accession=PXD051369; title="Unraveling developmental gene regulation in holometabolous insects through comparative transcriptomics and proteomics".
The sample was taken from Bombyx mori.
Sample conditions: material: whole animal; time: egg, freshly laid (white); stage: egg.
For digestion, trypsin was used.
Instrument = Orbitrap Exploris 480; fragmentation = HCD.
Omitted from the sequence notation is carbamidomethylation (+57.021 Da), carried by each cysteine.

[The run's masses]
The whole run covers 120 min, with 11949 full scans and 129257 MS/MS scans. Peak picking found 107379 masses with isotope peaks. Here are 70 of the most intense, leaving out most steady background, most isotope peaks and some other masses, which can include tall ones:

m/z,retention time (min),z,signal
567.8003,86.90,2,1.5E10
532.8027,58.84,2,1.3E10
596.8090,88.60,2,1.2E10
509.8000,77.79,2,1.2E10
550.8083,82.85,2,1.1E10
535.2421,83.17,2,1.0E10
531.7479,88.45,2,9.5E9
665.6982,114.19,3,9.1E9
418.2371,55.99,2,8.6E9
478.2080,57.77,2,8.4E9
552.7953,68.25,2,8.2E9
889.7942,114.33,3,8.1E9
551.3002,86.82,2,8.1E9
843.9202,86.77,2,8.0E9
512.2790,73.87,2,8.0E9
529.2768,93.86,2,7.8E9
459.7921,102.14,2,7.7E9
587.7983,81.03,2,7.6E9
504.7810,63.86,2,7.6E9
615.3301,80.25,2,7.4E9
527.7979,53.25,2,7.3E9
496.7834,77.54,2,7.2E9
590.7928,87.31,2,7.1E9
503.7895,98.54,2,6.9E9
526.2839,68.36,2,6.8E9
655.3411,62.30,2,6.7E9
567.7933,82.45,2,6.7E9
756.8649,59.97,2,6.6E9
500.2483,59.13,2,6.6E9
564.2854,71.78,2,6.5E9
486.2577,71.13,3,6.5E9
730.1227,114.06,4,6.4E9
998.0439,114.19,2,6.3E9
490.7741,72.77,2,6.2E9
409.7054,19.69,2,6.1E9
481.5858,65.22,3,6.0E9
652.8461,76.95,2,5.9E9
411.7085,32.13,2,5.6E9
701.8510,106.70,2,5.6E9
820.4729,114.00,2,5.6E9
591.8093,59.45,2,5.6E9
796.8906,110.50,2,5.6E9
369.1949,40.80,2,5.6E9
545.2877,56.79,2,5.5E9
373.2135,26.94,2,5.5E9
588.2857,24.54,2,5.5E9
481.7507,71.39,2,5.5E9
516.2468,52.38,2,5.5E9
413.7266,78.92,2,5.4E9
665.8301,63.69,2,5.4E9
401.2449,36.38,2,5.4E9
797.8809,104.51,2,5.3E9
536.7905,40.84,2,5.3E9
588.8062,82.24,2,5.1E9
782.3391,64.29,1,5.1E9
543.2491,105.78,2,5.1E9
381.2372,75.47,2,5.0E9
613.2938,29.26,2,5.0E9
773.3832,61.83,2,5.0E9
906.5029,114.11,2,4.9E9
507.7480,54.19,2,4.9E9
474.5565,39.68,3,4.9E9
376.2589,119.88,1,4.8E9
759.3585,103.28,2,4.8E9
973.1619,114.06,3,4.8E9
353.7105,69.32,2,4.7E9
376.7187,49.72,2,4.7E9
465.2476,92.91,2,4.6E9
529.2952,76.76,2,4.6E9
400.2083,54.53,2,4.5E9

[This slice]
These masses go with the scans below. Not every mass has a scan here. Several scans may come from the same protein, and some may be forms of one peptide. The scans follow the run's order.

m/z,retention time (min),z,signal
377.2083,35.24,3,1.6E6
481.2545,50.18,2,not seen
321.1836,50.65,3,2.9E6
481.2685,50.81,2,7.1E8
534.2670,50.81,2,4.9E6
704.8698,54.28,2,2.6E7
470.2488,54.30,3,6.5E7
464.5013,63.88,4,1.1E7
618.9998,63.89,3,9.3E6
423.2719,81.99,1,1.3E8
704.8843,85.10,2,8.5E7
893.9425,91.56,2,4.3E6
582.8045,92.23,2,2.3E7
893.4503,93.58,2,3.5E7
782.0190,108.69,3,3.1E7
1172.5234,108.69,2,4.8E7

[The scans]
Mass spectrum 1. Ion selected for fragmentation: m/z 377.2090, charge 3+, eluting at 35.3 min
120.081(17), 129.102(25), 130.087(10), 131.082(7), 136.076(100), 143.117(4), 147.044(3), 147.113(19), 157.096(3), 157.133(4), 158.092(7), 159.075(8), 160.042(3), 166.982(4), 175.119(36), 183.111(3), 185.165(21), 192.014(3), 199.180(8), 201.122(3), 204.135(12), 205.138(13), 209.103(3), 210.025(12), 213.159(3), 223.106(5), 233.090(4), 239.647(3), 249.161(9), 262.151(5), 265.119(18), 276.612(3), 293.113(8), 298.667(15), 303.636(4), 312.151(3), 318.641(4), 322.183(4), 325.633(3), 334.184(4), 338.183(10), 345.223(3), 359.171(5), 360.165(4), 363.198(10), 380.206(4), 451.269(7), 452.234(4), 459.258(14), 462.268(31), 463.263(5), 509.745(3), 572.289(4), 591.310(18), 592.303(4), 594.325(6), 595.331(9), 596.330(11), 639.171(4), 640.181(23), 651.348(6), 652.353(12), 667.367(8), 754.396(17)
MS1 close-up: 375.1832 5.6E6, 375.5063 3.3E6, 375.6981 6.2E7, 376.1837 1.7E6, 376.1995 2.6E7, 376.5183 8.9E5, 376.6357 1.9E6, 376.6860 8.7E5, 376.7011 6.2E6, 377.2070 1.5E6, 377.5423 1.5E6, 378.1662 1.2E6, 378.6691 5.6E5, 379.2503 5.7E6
Annotated peaks: imm. Y at 136.076 | y1-NH3 at 158.092 | y1 at 175.119 | a2 at 185.165 | b2 at 213.159 | y5++ at 298.667 | y6++ at 334.184 | y3 at 345.223 | b4 at 463.263 | y5 at 596.330 | y6 at 667.367 | y7 at 754.396
Best candidate: VLYSAHNAVR, confident, 99%
Source protein: Elongator complex protein 4 (692808, Q2F6A5)

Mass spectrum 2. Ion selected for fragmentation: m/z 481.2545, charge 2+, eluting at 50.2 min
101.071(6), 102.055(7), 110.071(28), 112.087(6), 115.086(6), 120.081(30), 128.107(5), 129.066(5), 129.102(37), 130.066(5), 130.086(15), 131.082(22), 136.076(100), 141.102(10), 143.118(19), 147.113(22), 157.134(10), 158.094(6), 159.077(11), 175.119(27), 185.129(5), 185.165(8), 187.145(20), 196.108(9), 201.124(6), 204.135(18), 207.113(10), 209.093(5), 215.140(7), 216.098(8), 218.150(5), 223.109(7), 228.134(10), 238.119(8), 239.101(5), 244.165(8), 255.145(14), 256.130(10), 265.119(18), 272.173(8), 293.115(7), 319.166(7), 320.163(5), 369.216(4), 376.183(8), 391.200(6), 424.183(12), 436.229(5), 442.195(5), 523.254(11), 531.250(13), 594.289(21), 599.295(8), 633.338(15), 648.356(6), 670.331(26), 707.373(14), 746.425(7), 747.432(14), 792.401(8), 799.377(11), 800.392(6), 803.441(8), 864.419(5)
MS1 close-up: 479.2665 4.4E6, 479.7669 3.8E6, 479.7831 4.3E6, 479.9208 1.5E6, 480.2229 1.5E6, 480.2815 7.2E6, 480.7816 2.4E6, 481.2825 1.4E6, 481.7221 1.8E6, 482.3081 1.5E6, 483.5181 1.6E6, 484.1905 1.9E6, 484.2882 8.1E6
Annotated peaks: imm. Q at 101.071 | imm. F at 120.081 | y1-H2O at 129.102 | y1-NH3 at 130.086 | a2 at 131.082 | y1 at 147.113 | b2 at 159.077 | b3 at 216.098 | y2 at 244.165 | y5 at 633.338 | y6 at 746.425 | y7 at 803.441
Best candidate: SAGIFQNPK, fairly confident, 90%
Source protein: superoxide dismutase (A0A8R2LY29)

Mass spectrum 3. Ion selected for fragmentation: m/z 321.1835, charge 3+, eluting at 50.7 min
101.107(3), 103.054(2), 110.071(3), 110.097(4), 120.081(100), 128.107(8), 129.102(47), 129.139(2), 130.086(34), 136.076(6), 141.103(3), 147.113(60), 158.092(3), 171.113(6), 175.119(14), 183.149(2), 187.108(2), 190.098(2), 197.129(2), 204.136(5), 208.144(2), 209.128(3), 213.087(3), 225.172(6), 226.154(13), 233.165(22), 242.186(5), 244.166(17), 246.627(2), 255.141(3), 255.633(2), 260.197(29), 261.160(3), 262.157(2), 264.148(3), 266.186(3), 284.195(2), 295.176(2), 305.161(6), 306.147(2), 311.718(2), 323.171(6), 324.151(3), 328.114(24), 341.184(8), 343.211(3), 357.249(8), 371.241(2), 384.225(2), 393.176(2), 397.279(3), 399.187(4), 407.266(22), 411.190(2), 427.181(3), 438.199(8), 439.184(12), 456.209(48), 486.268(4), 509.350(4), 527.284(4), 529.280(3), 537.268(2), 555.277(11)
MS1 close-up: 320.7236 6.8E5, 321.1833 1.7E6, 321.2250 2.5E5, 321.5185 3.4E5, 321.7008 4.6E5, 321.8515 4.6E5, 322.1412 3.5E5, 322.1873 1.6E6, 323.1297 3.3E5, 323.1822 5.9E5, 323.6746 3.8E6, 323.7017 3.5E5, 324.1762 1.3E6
Annotated peaks: a1 at 101.107 | imm. F at 120.081 | y1-H2O at 129.102 | y1-NH3 at 130.086 | y1 at 147.113 | y3++ at 204.136 | b2-H2O at 208.144 | b2-NH3 at 209.128 | int. PD at 213.087 | b2 at 226.154 | int. FL-CO at 233.165 | y2-H2O at 242.186 | y2 at 260.197 | int. FL at 261.160 | b3-H2O at 323.171 | int. PDD at 328.114 | b3 at 341.184 | y3 at 407.266 | int. PDDV at 427.181 | b4-H2O at 438.199 | b4-NH3 at 439.184 | b4 at 456.209 | a5 at 527.284 | b5-H2O at 537.268 | b5 at 555.277
Best candidate: KPDDVFLK, confident, 99%
Source protein: Spherulin-2A (A0A8R2AFG3)

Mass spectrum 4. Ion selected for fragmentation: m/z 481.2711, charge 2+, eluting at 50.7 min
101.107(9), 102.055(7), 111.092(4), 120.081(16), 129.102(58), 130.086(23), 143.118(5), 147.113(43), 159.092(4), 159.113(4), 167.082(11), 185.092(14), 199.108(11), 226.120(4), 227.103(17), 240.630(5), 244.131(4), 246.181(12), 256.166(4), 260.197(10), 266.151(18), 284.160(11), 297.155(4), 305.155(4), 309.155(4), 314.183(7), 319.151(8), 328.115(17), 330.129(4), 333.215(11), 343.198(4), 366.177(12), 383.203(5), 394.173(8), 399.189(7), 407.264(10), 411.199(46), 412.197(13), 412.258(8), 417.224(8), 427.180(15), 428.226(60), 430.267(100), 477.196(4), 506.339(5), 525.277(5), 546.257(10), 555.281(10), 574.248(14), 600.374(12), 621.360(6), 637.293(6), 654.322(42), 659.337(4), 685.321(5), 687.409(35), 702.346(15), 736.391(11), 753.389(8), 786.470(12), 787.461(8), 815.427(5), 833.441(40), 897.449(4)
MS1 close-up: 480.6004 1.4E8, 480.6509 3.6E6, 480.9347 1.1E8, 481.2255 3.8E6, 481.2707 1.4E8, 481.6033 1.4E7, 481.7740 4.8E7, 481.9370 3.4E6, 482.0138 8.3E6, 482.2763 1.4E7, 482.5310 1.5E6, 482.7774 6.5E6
Same neutral mass as scan 3, in a different charge state and at about the same time. The peaks in common include that scan's b5, y1, y2 and y3.
Annotated peaks: a1 at 101.107 | imm. F at 120.081 | y1-H2O at 129.102 | y1-NH3 at 130.086 | y1 at 147.113 | y2 at 260.197 | int. PDD at 328.115 | int. DDV at 330.129 | y3 at 407.264 | y7++ at 417.224 | int. PDDV at 427.180 | int. DDVF at 477.196 | y4 at 506.339 | b5 at 555.281 | int. PDDVF at 574.248 | y5 at 621.360 | b6-NH3 at 685.321 | b6 at 702.346 | y6 at 736.391 | b7 at 815.427 | y7 at 833.441
Best candidate: KPDDVFLK, confident, 99%
Source protein: Spherulin-2A (A0A8R2AFG3)
Likely interfering peptide: KGQNPEVSGIPSVK (3+, m/z 480.60): y2 at 246.181 | b3 at 314.183 | y3 at 333.215 | b4 at 428.226 | y4 at 430.267 | b5 at 525.277 | y6 at 600.374 | b6 at 654.322 | b7 at 753.389 | y8 at 786.470 | b9 at 897.449

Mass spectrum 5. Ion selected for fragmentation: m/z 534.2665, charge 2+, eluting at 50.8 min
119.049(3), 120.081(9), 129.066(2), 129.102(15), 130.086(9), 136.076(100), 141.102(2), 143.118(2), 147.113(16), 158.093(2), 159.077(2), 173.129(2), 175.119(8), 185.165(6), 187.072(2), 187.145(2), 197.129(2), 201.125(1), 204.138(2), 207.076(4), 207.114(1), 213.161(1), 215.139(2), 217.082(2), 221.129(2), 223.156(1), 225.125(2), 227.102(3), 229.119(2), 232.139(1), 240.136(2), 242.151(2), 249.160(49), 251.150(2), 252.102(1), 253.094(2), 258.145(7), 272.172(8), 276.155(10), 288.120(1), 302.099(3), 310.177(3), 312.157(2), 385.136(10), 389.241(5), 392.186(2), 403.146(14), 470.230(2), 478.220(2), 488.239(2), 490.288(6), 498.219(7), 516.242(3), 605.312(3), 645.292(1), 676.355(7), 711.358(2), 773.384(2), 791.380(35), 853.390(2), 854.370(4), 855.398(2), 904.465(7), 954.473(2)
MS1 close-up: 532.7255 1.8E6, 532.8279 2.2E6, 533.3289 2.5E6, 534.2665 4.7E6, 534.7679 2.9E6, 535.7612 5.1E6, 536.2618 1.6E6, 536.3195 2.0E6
Annotated peaks: y1-H2O at 129.102 | y1-NH3 at 130.086 | imm. Y at 136.076 | y1 at 147.113 | int. DA-CO at 159.077 | int. DA at 187.072 | int. TI-CO at 187.145 | int. TI-H2O at 197.129 | int. ID-CO at 201.125 | int. TI at 215.139 | int. DT at 217.082 | int. ID at 229.119 | a2 at 249.160 | y2-H2O at 258.145 | y2 at 276.155 | int. ADT at 288.120 | int. DAD at 302.099 | y3 at 389.241 | b3 at 392.186 | int. DADT at 403.146 | y4 at 490.288 | y5 at 605.312 | y6 at 676.355 | y7 at 791.380 | y8 at 904.465
Best candidate: YIDADTIEK, confident, 99%
Source protein: Elongator complex protein 4 (692808, Q2F6A5)

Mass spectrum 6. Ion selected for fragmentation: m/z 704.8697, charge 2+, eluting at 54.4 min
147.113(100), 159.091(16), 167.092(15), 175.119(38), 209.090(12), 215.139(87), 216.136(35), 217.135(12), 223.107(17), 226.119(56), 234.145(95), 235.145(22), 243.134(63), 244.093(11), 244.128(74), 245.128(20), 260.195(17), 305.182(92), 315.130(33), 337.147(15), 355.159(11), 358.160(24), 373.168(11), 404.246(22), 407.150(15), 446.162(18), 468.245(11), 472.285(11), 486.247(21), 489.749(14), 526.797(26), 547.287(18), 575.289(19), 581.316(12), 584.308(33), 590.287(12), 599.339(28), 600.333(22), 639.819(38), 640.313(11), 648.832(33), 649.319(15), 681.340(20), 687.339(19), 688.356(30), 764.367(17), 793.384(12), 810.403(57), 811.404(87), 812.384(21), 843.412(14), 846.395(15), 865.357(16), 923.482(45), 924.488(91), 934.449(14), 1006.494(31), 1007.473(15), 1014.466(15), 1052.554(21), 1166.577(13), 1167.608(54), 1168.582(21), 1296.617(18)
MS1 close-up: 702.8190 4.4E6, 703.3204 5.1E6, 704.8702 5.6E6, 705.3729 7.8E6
Annotated peaks: y1 at 147.113 | a2 at 215.139 | y2-H2O at 216.136 | y2 at 234.145 | b2 at 243.134 | y3 at 305.182 | b3 at 358.160 | y4 at 404.246 | b4-H2O at 468.245 | y10-NH3++ at 575.289 | b5 at 599.339 | y11-NH3++ at 639.819 | y7 at 810.403 | y8 at 923.482
Best candidate: IEDKIENYVASK, confident, 99%
Source protein: Spherulin-2A (A0A8R2AFG3)

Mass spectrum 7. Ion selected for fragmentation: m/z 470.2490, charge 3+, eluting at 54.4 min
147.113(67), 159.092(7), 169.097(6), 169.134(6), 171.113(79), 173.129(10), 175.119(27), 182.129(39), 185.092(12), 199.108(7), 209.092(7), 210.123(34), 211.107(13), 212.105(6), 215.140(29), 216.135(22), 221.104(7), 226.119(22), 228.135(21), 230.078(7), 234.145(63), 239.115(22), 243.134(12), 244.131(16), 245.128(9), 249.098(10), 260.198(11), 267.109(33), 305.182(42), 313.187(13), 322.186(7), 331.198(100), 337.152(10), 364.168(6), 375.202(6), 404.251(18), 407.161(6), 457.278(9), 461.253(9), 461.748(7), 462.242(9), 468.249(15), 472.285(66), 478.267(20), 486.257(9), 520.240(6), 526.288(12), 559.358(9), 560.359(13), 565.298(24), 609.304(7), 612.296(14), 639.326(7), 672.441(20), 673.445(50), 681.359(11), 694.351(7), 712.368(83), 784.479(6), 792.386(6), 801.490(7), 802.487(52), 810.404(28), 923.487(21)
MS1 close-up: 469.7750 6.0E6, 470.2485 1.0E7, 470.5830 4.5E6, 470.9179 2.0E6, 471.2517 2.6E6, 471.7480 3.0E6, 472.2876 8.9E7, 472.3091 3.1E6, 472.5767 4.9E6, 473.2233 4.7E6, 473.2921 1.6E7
Same neutral mass as scan 6, in a different charge state and at about the same time. Recurring here: scan 6's b2, y1, y2, y3, y4, y7 and y8.
Annotated peaks: y1 at 147.113 | a2 at 215.140 | y2-H2O at 216.135 | y2 at 234.145 | b2 at 243.134 | y3 at 305.182 | y4 at 404.251 | y8++ at 462.242 | b4-H2O at 468.249 | b4 at 486.257 | int. IENY at 520.240 | y9++ at 526.288 | y11-H2O++ at 639.326 | y6 at 681.359 | y7-H2O at 792.386 | y7 at 810.404 | y8 at 923.487
Best candidate: IEDKIENYVASK, confident, 99%
Source protein: Spherulin-2A (A0A8R2AFG3)

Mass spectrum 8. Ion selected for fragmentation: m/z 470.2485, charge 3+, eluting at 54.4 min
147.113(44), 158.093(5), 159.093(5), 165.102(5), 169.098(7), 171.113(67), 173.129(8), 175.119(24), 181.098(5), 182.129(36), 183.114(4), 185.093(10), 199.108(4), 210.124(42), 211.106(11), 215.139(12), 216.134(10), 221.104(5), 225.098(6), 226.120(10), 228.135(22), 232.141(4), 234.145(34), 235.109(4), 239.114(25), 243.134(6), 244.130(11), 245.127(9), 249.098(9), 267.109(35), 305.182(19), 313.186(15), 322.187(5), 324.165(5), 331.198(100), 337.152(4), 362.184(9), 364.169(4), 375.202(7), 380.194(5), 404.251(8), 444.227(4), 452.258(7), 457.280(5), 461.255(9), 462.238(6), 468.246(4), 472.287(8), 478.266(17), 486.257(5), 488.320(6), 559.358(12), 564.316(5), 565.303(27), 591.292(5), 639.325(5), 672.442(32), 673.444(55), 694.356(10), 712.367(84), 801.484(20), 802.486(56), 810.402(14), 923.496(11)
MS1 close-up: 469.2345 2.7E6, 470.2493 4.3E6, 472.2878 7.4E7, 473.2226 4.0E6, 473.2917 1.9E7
The same neutral mass as scan 6, at another charge and at about the same time. Recurring here: that scan's b2, y1, y2, y3, y4 and y7.
Annotated peaks: y1 at 147.113 | a2 at 215.139 | y2-H2O at 216.134 | y2 at 234.145 | b2 at 243.134 | y3 at 305.182 | y4 at 404.251 | b4-H2O at 468.246 | b4 at 486.257 | y11-H2O++ at 639.325 | y7 at 810.402
Best candidate: IEDKIENYVASK, confident, 99%
Source protein: Spherulin-2A (A0A8R2AFG3)

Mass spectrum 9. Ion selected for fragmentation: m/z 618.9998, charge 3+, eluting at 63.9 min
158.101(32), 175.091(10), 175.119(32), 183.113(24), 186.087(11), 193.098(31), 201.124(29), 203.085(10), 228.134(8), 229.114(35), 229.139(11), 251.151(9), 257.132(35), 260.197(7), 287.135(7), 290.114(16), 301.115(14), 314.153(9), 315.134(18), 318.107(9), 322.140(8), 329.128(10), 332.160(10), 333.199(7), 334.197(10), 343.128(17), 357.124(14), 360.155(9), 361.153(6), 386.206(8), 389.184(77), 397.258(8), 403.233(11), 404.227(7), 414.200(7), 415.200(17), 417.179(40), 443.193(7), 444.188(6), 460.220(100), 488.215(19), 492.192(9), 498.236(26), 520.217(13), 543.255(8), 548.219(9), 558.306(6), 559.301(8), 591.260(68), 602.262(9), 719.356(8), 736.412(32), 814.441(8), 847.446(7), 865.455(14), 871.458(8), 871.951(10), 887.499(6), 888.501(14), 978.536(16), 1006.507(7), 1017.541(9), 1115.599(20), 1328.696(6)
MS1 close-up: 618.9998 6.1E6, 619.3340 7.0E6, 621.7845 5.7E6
Annotated peaks: a2 at 201.124 | b2 at 229.114 | y2 at 260.197 | a4 at 386.206 | y3 at 397.258 | b4 at 414.200 | y9++ at 558.306 | y6 at 736.412 | y7-H2O at 847.446 | y7 at 865.455 | y15++ at 871.458 | y8 at 978.536 | y9 at 1115.599 | y11 at 1328.696
Best candidate: IDANINVHLEPNQHIK, confident, 99%
Source protein: Spherulin-2A (A0A8R2AFG3)

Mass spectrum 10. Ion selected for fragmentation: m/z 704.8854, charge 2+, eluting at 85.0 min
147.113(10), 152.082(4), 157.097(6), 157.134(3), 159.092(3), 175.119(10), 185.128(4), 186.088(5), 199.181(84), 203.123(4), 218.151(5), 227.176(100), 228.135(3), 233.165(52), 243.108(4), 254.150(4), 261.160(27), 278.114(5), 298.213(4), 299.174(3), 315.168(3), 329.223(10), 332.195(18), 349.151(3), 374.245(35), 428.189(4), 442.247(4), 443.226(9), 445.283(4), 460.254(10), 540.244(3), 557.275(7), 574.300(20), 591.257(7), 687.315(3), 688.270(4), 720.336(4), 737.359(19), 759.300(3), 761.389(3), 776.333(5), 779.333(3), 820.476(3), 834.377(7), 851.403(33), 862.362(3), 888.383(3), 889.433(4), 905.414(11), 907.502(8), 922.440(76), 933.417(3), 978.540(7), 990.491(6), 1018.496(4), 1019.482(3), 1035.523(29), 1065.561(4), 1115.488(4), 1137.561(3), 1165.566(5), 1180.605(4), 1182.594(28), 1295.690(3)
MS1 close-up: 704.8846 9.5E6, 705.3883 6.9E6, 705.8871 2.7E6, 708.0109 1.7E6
Annotated peaks: y1 at 147.113 | int. IA-CO at 157.134 | int. IA at 185.128 | int. AN at 186.088 | a2 at 199.181 | y2 at 218.151 | b2 at 227.176 | int. LF-CO at 233.165 | int. NQ at 243.108 | int. LF at 261.160 | int. NY at 278.114 | int. IAN at 299.174 | y3-NH3 at 315.168 | y3 at 332.195 | int. ANY at 349.151 | b3 at 374.245 | int. NQNA at 428.189 | y4-NH3 at 443.226 | int. LFIA at 445.283 | y4 at 460.254 | y5-NH3 at 557.275 | y5 at 574.300 | y6-NH3 at 720.336 | y6 at 737.359 | y7-NH3 at 834.377 | y7 at 851.403 | y8-NH3 at 905.414 | y8 at 922.440 | y9-NH3 at 1018.496 | y9 at 1035.523 | y10-NH3 at 1165.566 | y10 at 1182.594
Best candidate: ILFIANYNQNAK, confident, 99%
Source protein: Spherulin-2A (A0A8R2AFG3)

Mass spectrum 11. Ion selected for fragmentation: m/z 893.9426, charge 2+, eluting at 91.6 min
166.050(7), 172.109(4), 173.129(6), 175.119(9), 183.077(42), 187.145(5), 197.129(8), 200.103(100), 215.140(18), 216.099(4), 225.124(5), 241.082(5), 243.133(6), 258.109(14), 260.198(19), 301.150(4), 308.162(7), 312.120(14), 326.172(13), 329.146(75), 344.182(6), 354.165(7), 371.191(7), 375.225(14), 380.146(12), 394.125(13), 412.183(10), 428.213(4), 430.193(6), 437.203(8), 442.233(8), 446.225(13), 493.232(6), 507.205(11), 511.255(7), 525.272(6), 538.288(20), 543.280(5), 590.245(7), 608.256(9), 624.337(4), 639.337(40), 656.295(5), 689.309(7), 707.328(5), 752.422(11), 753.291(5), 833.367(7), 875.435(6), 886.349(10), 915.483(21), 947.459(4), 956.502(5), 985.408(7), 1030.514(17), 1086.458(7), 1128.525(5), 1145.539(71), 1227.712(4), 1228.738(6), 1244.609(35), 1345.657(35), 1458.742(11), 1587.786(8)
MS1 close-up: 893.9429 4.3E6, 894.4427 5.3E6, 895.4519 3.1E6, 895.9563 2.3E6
Annotated peaks: a2 at 172.109 | b2-NH3 at 183.077 | int. LT-CO at 187.145 | int. LT-H2O at 197.129 | b2 at 200.103 | int. LT at 215.140 | int. EL-H2O at 225.124 | int. EL at 243.133 | int. QE at 258.109 | y2 at 260.198 | a3 at 301.150 | b3-NH3 at 312.120 | int. ELT-H2O at 326.172 | b3 at 329.146 | int. ELT at 344.182 | int. QEL at 371.191 | y3 at 375.225 | int. TYD at 380.146 | int. N(deam)DY at 394.125 | b4 at 442.233 | int. DYIT at 493.232 | b5-H2O at 525.272 | y4 at 538.288 | b5 at 543.280 | b6-H2O at 624.337 | y5 at 639.337 | y6 at 752.422 | y7 at 915.483 | y8 at 1030.514 | y9 at 1145.539 | y10 at 1244.609 | y11 at 1345.657 | y12 at 1458.742 | y13 at 1587.786
Best candidate: AQELTVN(deam)DYITYDIK, confident, 99%
Source protein: Spherulin-2A (A0A8R2AFG3)

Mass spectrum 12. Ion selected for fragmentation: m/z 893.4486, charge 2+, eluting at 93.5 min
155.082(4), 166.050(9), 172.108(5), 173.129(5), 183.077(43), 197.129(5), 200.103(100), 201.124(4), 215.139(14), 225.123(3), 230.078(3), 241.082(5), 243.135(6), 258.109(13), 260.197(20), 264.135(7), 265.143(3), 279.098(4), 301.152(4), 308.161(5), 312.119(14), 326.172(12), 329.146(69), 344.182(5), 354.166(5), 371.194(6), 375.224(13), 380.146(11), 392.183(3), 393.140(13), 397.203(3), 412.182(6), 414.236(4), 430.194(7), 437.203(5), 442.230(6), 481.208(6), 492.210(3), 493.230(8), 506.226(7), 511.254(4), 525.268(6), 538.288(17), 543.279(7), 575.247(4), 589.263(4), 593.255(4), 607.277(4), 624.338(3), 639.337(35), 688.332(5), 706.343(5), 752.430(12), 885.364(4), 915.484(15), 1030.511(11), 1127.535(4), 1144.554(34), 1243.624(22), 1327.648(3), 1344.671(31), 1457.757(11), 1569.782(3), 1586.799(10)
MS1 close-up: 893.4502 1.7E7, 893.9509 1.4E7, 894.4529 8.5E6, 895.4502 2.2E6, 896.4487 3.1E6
Relative to scan 11, the neutral mass is about 0.99 Da lighter. Shared peaks include scan 11's b4, b5, y2, y3, y4, y5, y7 and y8. Moved by the same mass: that scan's y9 to 1144.554, y10 to 1243.624, y11 to 1344.671, y12 to 1457.757, y13 to 1586.799.
Annotated peaks: a2 at 172.108 | int. TV-CO at 173.129 | b2-NH3 at 183.077 | int. LT-H2O at 197.129 | b2 at 200.103 | int. TV at 201.124 | int. LT at 215.139 | int. EL-H2O at 225.123 | int. ND at 230.078 | int. EL at 243.135 | int. QE at 258.109 | y2 at 260.197 | int. DY at 279.098 | a3 at 301.152 | b3-NH3 at 312.119 | int. ELT-H2O at 326.172 | b3 at 329.146 | int. ELT at 344.182 | int. QEL at 371.194 | y3 at 375.224 | int. TYD at 380.146 | int. DYI at 392.183 | int. NDY at 393.140 | a4 at 414.236 | int. TVND at 430.194 | b4 at 442.230 | int. VNDY at 492.210 | int. DYIT at 493.230 | int. NDYI at 506.226 | b5-H2O at 525.268 | y4 at 538.288 | b5 at 543.279 | b6-H2O at 624.338 | y5 at 639.337 | y7 at 915.484 | y8 at 1030.511 | y9-NH3 at 1127.535 | y9 at 1144.554 | y10 at 1243.624 | y11-NH3 at 1327.648 | y11 at 1344.671 | y12 at 1457.757 | y13-NH3 at 1569.782 | y13 at 1586.799
Best candidate: AQELTVNDYITYDIK, confident, 99%
Source protein: Spherulin-2A (A0A8R2AFG3)

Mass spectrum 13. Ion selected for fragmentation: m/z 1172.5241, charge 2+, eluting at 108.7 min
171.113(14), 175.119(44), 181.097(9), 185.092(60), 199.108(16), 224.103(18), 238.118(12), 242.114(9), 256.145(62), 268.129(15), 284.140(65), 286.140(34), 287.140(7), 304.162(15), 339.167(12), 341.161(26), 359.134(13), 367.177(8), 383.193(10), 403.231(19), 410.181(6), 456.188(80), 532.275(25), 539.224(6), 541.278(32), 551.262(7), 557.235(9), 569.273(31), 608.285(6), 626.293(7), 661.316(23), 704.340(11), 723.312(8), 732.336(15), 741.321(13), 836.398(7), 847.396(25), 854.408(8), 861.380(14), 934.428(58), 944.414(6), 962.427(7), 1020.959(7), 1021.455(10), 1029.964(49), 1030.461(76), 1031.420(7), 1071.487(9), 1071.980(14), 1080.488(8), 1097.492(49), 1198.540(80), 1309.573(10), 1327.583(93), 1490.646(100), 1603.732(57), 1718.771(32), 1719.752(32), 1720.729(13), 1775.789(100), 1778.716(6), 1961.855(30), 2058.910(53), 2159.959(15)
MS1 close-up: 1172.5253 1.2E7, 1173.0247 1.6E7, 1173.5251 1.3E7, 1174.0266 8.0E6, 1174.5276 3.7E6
Annotated peaks: int. PT-CO at 171.113 | y1 at 175.119 | int. PT-H2O at 181.097 | b2 at 185.092 | int. PT at 199.108 | int. PW-CO at 256.145 | b3-H2O at 268.129 | int. PW at 284.140 | b3 at 286.140 | y2 at 304.162 | int. PWG at 341.161 | int. WGD at 359.134 | b4 at 383.193 | y3 at 403.231 | int. PWGD at 456.188 | y4 at 532.275 | a5 at 541.278 | b5-H2O at 551.262 | b5 at 569.273 | b6-H2O at 608.285 | b6 at 626.293 | y5 at 661.316 | b7-H2O at 723.312 | int. PWGDLY at 732.336 | b7 at 741.321 | b8-H2O at 836.398 | y6 at 847.396 | b8 at 854.408 | y7 at 934.428 | y16-H2O++ at 1020.959 | y16-NH3++ at 1021.455 | y16++ at 1029.964 | y16++ 13C at 1030.461 | y17-H2O++ at 1071.487 | y17-NH3++ at 1071.980 | y17++ at 1080.488 | y8 at 1097.492 | y9 at 1198.540 | y10-H2O at 1309.573 | y10 at 1327.583 | y11 at 1490.646 | y12 at 1603.732 | y13 at 1718.771 | y14 at 1775.789 | y15 at 1961.855 | y16 at 2058.910 | y17 at 2159.959
Best candidate: SPTPWGDLYETYSWEEVER, confident, 99%
Source protein: Spherulin-2A (A0A8R2AFG3)

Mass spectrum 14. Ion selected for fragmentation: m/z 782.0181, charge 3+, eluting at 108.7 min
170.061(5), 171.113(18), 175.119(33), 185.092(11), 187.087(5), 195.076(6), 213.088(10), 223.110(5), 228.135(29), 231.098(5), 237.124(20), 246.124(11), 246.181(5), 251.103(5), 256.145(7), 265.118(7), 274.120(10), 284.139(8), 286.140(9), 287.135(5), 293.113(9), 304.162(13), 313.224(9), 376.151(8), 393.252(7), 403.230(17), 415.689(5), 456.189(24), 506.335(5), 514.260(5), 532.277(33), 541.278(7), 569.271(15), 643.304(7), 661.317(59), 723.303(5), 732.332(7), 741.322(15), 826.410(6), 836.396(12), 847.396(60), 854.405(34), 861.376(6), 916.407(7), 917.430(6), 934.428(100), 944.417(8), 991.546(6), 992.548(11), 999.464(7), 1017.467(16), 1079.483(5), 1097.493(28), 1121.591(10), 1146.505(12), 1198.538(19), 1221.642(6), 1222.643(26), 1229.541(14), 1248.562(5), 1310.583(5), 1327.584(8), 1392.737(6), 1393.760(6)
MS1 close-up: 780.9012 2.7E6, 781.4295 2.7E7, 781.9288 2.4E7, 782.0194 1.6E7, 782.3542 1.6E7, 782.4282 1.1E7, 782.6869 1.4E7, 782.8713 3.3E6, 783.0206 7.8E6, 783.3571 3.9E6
Same neutral mass as scan 13, at another charge and at about the same time. Recurring here: that scan's y3, y4, y5, y6, y7, y8, y9 and y10.
Annotated peaks: y1 at 175.119 | b2 at 185.092 | int. ET-H2O at 213.088 | int. YS-CO at 223.110 | int. ET at 231.098 | int. TY-CO at 237.124 | int. SW-CO at 246.124 | int. YS at 251.103 | int. PW-CO at 256.145 | int. TY at 265.118 | int. SW at 274.120 | int. PW at 284.139 | b3 at 286.140 | y2-NH3 at 287.135 | int. YE at 293.113 | y2 at 304.162 | y3 at 403.230 | y6-NH3++ at 415.689 | int. PWGD at 456.189 | y4-H2O at 514.260 | y4 at 532.277 | a5 at 541.278 | b5 at 569.271 | y5-H2O at 643.304 | y5 at 661.317 | int. PWGDLY at 732.332 | b7 at 741.322 | a8 at 826.410 | b8-H2O at 836.396 | y6 at 847.396 | b8 at 854.405 | y7 at 934.428 | b9-H2O at 999.464 | b9 at 1017.467 | y8-H2O at 1079.483 | y8 at 1097.493 | b10 at 1146.505 | y9 at 1198.538 | b11-H2O at 1229.541 | y10 at 1327.584
Best candidate: SPTPWGDLYETYSWEEVER, confident, 99%
Source protein: Spherulin-2A (A0A8R2AFG3)
Likely interfering peptide: GIGLTEDQLELFVK (2+, m/z 781.43): b2 at 171.113 | b3 at 228.135 | y2 at 246.181 | y3 at 393.252 | y4 at 506.335 | y8 at 991.546 | y10 at 1221.642

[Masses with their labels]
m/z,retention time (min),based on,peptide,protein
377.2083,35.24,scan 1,VLYSAHNAVR,Elongator complex protein 4 (Q2F6A5)
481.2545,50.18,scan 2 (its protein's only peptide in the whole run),SAGIFQNPK,superoxide dismutase (A0A8R2LY29) (rests on one peptide)
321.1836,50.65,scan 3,KPDDVFLK,Spherulin-2A (A0A8R2AFG3)
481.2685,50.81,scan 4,KPDDVFLK,Spherulin-2A (A0A8R2AFG3)
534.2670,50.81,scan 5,YIDADTIEK,Elongator complex protein 4 (Q2F6A5)
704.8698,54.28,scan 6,IEDKIENYVASK,Spherulin-2A (A0A8R2AFG3)
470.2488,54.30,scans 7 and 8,IEDKIENYVASK,Spherulin-2A (A0A8R2AFG3)
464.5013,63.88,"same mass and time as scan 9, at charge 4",IDANINVHLEPNQHIK,Spherulin-2A (A0A8R2AFG3)
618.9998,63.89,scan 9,IDANINVHLEPNQHIK,Spherulin-2A (A0A8R2AFG3)
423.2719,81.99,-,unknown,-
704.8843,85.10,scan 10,ILFIANYNQNAK,Spherulin-2A (A0A8R2AFG3)
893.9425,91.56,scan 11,AQELTVN(deam)DYITYDIK,Spherulin-2A (A0A8R2AFG3)
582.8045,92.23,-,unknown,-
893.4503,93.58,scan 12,AQELTVNDYITYDIK,Spherulin-2A (A0A8R2AFG3)
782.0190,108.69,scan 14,SPTPWGDLYETYSWEEVER,Spherulin-2A (A0A8R2AFG3)
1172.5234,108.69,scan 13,SPTPWGDLYETYSWEEVER,Spherulin-2A (A0A8R2AFG3)

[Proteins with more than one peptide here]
- Scans 1 and 5: 2 peptides of Elongator complex protein 4 (692808, Q2F6A5). These scans cover residues 144-152 and 268-277 of its 369 residues.
- Scans 3, 4, 6, 7, 8, 9, 10, 11, 12, 13 and 14: 6 peptides of Spherulin-2A (A0A8R2AFG3). These scans cover residues 67-93, 130-141, 145-159, 166-177 and 184-199 of its 290 residues.